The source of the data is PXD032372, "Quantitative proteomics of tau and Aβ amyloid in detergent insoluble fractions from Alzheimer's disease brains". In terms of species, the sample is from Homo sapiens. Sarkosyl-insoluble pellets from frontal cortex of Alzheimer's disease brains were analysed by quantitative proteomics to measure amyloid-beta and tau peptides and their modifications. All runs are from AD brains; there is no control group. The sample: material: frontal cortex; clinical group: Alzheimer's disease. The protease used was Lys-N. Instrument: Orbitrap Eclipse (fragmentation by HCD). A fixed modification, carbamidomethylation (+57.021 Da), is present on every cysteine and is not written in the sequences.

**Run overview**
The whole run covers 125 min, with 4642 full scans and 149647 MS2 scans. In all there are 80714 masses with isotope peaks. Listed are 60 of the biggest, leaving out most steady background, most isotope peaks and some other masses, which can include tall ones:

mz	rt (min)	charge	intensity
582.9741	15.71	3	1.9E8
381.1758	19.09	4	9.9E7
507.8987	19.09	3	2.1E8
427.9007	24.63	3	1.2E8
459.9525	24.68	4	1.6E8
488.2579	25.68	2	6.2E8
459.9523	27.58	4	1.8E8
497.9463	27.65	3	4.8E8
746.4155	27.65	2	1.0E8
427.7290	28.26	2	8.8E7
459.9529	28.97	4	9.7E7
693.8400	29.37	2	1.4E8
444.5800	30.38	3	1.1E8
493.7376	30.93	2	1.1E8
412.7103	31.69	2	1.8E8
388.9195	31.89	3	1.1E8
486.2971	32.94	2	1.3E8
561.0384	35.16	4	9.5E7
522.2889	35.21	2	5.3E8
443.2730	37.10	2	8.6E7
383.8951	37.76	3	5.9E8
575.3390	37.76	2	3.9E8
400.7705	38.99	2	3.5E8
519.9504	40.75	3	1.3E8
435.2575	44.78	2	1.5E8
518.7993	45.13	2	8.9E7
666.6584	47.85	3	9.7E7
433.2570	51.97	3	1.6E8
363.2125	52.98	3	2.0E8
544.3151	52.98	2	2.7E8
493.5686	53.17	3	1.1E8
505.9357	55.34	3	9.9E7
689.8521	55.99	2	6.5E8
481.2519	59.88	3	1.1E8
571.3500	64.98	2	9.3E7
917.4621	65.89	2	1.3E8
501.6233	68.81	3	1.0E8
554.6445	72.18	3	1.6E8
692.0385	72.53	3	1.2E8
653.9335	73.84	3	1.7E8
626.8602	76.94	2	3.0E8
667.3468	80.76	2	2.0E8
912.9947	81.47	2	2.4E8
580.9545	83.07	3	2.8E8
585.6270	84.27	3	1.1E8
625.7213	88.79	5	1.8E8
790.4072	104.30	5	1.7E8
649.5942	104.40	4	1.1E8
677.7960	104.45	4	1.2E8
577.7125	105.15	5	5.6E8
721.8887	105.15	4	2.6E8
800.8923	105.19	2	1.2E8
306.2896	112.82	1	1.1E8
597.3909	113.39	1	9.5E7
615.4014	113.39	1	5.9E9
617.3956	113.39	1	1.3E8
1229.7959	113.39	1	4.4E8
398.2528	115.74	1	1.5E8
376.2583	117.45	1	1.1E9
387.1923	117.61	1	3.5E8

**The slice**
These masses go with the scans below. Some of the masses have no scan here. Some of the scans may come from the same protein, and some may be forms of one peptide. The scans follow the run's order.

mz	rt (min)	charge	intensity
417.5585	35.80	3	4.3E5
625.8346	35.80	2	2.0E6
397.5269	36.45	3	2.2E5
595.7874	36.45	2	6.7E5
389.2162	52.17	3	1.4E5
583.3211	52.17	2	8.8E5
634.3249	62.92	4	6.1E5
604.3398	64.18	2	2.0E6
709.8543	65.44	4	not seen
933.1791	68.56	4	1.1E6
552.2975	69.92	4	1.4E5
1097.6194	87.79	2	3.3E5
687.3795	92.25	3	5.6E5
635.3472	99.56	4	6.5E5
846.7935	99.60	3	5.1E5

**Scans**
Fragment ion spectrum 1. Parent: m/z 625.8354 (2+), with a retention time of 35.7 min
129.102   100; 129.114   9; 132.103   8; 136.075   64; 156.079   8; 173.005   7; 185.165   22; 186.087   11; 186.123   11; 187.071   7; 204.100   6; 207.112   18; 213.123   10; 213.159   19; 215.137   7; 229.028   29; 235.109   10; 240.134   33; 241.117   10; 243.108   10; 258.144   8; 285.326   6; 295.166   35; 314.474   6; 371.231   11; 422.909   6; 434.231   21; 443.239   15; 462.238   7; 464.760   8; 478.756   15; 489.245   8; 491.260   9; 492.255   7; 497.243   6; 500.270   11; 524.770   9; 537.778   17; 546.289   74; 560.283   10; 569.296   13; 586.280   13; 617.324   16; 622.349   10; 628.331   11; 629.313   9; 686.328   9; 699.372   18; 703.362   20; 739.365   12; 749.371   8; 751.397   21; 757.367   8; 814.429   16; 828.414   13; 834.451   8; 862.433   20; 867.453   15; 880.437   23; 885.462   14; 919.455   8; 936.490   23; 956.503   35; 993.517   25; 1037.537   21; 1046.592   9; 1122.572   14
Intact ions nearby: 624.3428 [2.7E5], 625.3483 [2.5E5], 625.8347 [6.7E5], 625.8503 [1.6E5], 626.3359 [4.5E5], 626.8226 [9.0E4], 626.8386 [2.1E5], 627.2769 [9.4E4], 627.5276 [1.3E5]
What each peak is:
132.103  y1
295.166  y2
622.349  y6
751.397  y7
880.437  y8
993.517  y9
1122.572  y10
258.144  b2
371.231  b3
500.270  b4
629.313  b5
686.328  b6
814.429  b7
885.462  b8
443.239  b8++
956.503  b9
478.756  b9++
560.283  b10++
862.433  y8-H2O
240.134  b2-H2O
241.117  b2-NH3
867.453  b8-H2O
434.231  b8-H2O++
617.324  prec-NH3++
186.123  int. GK
187.071  int. EG
207.112  int. AY-CO
235.109  int. AY
136.075  immonium Y
Likeliest peptide: KELEEGKAAYL - 99%

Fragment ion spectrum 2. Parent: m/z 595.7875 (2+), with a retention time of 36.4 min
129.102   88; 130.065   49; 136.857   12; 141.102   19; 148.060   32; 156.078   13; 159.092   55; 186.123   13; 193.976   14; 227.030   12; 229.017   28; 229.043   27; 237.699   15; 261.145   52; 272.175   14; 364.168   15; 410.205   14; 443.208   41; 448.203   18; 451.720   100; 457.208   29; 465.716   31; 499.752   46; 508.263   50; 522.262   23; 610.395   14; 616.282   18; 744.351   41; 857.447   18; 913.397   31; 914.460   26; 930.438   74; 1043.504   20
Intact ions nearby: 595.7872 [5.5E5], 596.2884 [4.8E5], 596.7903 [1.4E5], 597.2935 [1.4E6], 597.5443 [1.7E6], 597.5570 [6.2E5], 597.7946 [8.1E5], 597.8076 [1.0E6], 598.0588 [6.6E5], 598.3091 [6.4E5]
What each peak is:
148.060  y1
261.145  y2
616.282  b5
744.351  b6
930.438  b7
465.716  b7++
1043.504  b8
522.262  b8++
364.168  b6-NH3++
913.397  b7-NH3
457.208  b7-NH3++
159.092  immonium W
Likeliest peptide: KDKEDQWLE - 85%

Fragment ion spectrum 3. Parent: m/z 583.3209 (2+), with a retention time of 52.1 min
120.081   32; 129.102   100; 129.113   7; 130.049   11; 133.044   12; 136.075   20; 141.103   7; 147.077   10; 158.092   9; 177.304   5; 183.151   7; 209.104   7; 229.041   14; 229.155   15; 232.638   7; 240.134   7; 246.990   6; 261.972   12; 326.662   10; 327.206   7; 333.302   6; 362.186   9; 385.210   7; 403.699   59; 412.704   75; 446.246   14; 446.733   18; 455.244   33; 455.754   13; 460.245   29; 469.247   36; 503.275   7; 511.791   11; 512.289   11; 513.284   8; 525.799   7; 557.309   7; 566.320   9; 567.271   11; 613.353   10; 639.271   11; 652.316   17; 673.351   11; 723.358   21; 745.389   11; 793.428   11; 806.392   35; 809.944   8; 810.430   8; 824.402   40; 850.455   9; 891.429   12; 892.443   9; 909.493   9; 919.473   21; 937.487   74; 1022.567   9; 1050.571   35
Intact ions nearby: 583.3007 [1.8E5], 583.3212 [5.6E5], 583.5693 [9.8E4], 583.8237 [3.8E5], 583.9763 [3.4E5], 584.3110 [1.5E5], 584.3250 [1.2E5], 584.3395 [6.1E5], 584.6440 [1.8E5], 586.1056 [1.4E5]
What each peak is:
229.155  y2
652.316  b5
326.662  b5++
723.358  b6
362.186  b6++
824.402  b7
412.704  b7++
937.487  b8
469.247  b8++
1050.571  b9
525.799  b9++
240.134  b2-H2O
806.392  b7-H2O
403.699  b7-H2O++
919.473  b8-H2O
460.245  b8-H2O++
909.493  a8
209.104  int. AH
Likeliest peptide: KEWAHATIIP - 99%

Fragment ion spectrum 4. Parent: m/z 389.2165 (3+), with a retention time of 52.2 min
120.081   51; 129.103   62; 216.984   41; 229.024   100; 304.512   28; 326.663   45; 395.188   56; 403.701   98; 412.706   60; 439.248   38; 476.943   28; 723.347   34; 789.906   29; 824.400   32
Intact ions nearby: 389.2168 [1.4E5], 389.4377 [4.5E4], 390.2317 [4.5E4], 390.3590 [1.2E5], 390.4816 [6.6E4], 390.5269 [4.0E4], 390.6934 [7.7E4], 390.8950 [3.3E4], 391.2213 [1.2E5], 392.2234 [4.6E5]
Same neutral mass as scan 3, in a different charge state and at about the same time. Recurring here: scan 3's b5++, b6, b7 and b7++.
What each peak is:
326.663  b5++
723.347  b6
824.400  b7
412.706  b7++
403.701  b7-H2O++
Likeliest peptide: KEWAHATIIP - 90%

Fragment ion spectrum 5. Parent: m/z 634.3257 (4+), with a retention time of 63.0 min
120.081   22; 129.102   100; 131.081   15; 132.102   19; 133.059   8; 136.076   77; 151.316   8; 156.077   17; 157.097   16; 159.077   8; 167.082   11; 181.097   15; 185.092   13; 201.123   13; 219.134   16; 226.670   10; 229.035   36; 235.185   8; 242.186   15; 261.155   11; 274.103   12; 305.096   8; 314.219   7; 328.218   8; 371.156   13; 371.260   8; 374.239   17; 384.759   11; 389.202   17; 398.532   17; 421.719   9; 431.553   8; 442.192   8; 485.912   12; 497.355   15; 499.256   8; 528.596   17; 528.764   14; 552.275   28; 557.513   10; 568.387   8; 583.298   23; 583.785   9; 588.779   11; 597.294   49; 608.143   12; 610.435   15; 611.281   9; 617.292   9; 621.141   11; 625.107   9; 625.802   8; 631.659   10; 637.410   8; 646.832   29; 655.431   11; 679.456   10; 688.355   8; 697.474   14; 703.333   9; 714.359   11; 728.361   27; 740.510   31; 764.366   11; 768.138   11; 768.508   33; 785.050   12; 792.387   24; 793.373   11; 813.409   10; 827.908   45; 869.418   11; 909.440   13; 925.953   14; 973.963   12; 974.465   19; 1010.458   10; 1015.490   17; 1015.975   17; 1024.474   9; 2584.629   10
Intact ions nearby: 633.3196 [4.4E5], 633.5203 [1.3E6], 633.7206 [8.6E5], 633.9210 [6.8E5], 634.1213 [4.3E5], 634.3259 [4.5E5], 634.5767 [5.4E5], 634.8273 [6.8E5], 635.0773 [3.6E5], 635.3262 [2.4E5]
What each peak is:
133.059  y1
261.155  y2
131.081  y2++
374.239  y3
528.764  b9++
597.294  b10++
398.532  b10+++
646.832  b11++
431.553  b11+++
728.361  b12++
485.912  b12+++
792.387  b13++
528.596  b13+++
827.908  b14++
552.275  b14+++
909.440  b15++
973.963  b16++
1024.474  b17++
588.779  b10-NH3++
1015.490  b17-H2O++
1015.975  b17-NH3++
136.076  immonium Y
974.465  b16++ M+1
Likeliest peptide: KCRAPEVSQHVYQAYETILKN - 99%

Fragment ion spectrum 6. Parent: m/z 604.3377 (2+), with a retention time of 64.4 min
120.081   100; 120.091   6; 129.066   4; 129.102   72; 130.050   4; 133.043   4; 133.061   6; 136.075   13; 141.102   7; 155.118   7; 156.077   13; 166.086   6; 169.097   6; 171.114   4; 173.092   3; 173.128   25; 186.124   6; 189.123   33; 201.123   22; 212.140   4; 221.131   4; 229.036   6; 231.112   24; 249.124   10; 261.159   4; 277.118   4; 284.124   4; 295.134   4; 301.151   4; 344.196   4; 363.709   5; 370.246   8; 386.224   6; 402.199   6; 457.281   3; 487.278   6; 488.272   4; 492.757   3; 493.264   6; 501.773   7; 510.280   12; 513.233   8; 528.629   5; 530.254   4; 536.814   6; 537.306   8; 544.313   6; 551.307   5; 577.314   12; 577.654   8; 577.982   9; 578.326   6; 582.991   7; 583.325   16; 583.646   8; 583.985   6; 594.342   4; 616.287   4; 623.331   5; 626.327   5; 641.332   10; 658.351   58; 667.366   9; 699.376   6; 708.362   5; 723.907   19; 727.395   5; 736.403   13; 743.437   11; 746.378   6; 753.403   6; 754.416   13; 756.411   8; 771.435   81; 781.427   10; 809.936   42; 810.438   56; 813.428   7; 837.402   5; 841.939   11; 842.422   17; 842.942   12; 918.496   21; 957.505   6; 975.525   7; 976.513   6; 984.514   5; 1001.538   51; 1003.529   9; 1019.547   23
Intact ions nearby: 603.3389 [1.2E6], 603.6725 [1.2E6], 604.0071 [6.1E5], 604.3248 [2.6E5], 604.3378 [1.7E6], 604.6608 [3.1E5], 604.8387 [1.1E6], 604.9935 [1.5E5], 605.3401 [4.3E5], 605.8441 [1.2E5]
What each peak is:
189.123  y2
370.246  b3
457.281  b4
544.313  b5
658.351  b6
771.435  b7
386.224  b7++
918.496  b8
1019.547  b9
510.280  b9++
171.114  y2-H2O
641.332  b6-NH3
754.416  b7-NH3
1001.538  b9-H2O
501.773  b9-NH3++
551.307  b10-NH3++
743.437  a7
402.199  int. SSNI
120.081  immonium F
Likeliest peptide: KLQSSNIFTVA - 99%

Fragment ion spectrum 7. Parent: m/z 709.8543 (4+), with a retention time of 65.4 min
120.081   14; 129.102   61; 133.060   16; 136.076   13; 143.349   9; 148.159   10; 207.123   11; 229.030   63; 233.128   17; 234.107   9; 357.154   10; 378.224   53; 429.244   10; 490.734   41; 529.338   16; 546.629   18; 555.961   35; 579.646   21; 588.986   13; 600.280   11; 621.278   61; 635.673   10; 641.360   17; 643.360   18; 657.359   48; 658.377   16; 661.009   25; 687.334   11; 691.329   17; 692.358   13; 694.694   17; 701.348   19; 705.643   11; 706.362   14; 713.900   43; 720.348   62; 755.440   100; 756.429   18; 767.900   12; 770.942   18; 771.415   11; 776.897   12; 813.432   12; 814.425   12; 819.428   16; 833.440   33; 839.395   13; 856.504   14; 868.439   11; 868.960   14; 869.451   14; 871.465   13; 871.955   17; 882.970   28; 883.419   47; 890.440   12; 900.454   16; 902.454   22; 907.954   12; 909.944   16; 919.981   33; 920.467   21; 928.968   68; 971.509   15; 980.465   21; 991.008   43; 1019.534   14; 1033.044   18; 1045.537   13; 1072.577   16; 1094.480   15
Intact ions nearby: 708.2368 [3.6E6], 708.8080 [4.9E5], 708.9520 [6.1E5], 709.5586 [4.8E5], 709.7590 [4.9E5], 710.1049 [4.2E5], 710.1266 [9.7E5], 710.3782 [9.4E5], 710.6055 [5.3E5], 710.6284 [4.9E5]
What each peak is:
133.060  y1
234.107  y2
621.278  y5
720.348  y6
883.419  y7
980.465  y8
490.734  y8++
657.359  b12++
713.900  b13++
871.955  b16++
900.454  b17++
928.968  b18++
706.362  b20+++
868.439  b24+++
919.981  b18-H2O++
920.467  b18-NH3++
136.076  immonium Y
Likeliest peptide: KGSNTELTVRNIINSDGGPYVCRATN - 90%

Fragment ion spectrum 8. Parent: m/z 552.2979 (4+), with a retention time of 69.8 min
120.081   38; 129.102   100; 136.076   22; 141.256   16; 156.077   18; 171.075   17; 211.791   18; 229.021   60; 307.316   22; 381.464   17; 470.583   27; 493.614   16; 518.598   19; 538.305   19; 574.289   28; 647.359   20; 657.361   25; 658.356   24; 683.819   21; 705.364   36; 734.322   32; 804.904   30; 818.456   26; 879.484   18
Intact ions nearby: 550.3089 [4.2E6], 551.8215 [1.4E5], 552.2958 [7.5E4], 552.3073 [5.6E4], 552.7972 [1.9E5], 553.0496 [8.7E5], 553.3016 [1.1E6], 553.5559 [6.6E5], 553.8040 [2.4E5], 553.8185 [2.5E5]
What each peak is:
574.289  y5
734.322  y6
683.819  y11++
804.904  y13++
129.102  b2++
120.081  immonium F
Likeliest peptide: KKDLLEIDRFTICGNRID - 90%

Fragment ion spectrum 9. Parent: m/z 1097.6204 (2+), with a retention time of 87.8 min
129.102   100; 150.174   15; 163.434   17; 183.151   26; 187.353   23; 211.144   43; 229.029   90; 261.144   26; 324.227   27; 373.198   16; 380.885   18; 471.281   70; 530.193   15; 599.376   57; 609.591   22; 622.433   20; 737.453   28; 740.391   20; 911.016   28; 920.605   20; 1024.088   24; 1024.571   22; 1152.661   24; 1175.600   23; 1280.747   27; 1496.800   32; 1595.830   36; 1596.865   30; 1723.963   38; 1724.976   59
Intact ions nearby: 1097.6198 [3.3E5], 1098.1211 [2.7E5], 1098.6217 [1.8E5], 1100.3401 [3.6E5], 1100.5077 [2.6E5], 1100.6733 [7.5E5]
What each peak is:
261.144  y2
471.281  y4
599.376  y5
622.433  b6
737.453  b7
1152.661  b11
1496.800  b14
1723.963  b16
911.016  b17++
1024.088  b19++
1024.571  y9-H2O
740.391  b14-NH3++
324.227  int. PIL
1724.976  b16 M+1
Likeliest peptide: KIGPILDNSTLQSEVKPILE - 90%

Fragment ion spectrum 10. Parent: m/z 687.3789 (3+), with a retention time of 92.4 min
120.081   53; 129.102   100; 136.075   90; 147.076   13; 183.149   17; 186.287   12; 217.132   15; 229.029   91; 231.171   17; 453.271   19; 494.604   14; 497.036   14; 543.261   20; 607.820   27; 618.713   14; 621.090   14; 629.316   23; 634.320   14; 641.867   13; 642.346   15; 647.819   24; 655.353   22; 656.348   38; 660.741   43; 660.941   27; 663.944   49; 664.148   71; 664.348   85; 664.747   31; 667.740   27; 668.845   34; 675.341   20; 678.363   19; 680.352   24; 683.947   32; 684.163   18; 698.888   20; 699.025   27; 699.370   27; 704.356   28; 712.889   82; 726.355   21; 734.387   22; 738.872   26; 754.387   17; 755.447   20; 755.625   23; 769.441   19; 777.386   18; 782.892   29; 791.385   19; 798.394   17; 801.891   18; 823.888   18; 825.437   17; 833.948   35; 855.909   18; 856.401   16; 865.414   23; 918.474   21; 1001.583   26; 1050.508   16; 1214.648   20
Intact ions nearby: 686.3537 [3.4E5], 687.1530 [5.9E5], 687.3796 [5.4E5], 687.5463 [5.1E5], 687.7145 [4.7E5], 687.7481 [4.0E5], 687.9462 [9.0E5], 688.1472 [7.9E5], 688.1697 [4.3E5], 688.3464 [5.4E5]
What each peak is:
231.171  y2
1214.648  b12
607.820  b12++
656.348  b13++
712.889  b14++
769.441  b15++
833.948  b16++
825.437  b16-NH3++
136.075  immonium Y
Likeliest peptide: KLSITKQDDGGAPILEYIV - 90%

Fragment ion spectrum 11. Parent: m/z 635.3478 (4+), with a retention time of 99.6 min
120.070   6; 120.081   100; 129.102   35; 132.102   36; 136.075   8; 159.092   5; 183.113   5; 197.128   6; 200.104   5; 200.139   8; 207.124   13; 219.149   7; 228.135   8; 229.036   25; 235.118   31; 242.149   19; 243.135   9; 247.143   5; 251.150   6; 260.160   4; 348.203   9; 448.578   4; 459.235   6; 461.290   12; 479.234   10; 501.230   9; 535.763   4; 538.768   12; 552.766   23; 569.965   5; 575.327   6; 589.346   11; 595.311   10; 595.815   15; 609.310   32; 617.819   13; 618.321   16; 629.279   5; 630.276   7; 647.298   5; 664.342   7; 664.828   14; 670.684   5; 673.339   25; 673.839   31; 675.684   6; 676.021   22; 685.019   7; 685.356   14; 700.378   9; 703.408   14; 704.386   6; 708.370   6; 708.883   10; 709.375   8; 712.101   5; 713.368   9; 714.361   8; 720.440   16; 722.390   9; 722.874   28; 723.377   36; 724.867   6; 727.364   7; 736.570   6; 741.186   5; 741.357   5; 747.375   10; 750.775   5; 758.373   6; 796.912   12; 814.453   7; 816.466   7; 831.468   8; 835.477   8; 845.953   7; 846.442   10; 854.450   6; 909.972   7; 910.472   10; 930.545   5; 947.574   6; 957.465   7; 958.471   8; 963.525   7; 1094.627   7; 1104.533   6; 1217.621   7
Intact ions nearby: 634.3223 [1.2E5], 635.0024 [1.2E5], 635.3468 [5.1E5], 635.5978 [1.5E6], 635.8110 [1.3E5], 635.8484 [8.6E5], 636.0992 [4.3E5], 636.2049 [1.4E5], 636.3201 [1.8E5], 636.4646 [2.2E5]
What each peak is:
132.102  y1
260.160  y2
720.440  y6
947.574  y8
1094.627  y9
200.139  b2
501.230  b5
630.276  b6
758.373  b7
957.465  b9
479.234  b9++
1104.533  b10
552.766  b10++
1217.621  b11
609.310  b11++
673.339  b12++
722.874  b13++
845.953  b15++
909.972  b16++
685.019  b18+++
242.149  y2-H2O
243.135  y2-NH3
703.408  y6-NH3
831.468  y7-NH3
930.545  y8-NH3
183.113  b2-NH3
120.081  b3-H2O++
664.342  b12-H2O++
664.828  b12-NH3++
714.361  b13-NH3++
200.104  int. QA
207.124  int. PH-CO
219.149  int. VF-CO
228.135  int. QV
235.118  int. PH
247.143  int. VF
251.150  int. HI
348.203  int. PHI
461.290  int. PHII
589.346  int. PHIIQ
673.839  b12++ M+1
685.356  b18+++ M+1
723.377  b13++ M+1
910.472  b16++ M+1
958.471  b9 M+1
Likeliest peptide: KAGEDEKQAFLQVFVQPHIIQL - 99%

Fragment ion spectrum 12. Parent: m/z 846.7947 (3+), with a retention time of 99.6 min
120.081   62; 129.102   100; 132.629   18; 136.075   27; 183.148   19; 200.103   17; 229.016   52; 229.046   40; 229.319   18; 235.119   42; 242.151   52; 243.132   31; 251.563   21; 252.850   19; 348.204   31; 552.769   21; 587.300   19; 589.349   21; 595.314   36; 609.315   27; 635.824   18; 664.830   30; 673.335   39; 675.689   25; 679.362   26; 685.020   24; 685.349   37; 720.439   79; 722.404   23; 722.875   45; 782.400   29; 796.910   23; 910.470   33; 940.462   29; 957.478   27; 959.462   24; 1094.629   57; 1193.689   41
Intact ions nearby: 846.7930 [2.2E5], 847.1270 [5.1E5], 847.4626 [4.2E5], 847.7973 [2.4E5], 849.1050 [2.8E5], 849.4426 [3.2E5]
Same neutral mass as scan 11, in a different charge state and at about the same time. Recurring here: that scan's b9, b10++, b11++, b12++, b13++, y6 and y9.
What each peak is:
720.439  y6
1094.629  y9
1193.689  y10
957.478  b9
552.769  b10++
609.315  b11++
673.335  b12++
722.875  b13++
242.151  y2-H2O
243.132  y2-NH3
120.081  b3-H2O++
664.830  b12-NH3++
348.204  int. PHI
Likeliest peptide: KAGEDEKQAFLQVFVQPHIIQL - 90%

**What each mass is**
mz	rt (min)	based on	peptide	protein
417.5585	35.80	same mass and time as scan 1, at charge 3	KELEEGKAAYL	NCAM2
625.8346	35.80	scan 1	KELEEGKAAYL	NCAM2
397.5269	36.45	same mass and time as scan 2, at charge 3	KDKEDQWLE	NCAM2
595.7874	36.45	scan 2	KDKEDQWLE	NCAM2
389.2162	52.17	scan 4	KEWAHATIIP	PPP2R1A
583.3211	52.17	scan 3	KEWAHATIIP	PPP2R1A
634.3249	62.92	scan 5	KCRAPEVSQHVYQAYETILKN	AP1B1
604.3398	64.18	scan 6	KLQSSNIFTVA	AP1B1
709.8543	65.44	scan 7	KGSNTELTVRNIINSDGGPYVCRATN	NCAM2
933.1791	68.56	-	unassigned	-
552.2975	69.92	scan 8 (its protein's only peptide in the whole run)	KKDLLEIDRFTICGNRID	TAPT1 (rests on one peptide)
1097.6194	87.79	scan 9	KIGPILDNSTLQSEVKPILE	PPP2R1A
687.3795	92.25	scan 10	KLSITKQDDGGAPILEYIV	NCAM2
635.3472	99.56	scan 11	KAGEDEKQAFLQVFVQPHIIQL	NCAM2
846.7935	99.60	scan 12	KAGEDEKQAFLQVFVQPHIIQL	NCAM2

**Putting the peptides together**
- Scans 1, 2, 7, 10, 11 and 12: 5 peptides of Neural cell adhesion molecule 2 (NCAM2, O15394). These scans cover residues 260-307, 610-628, 633-641 and 751-761 of its 837 residues.
- Scans 3, 4 and 9: 2 peptides of Serine/threonine-protein phosphatase 2A 65 kDa regulatory subunit A alpha isoform (PPP2R1A, P30153). These scans cover residues 475-484 and 546-565 of its 589 residues.
- Scans 5 and 6: 2 peptides of AP-1 complex subunit beta-1 (AP1B1, Q10567). These scans cover residues 876-886 and 929-949 of its 949 residues.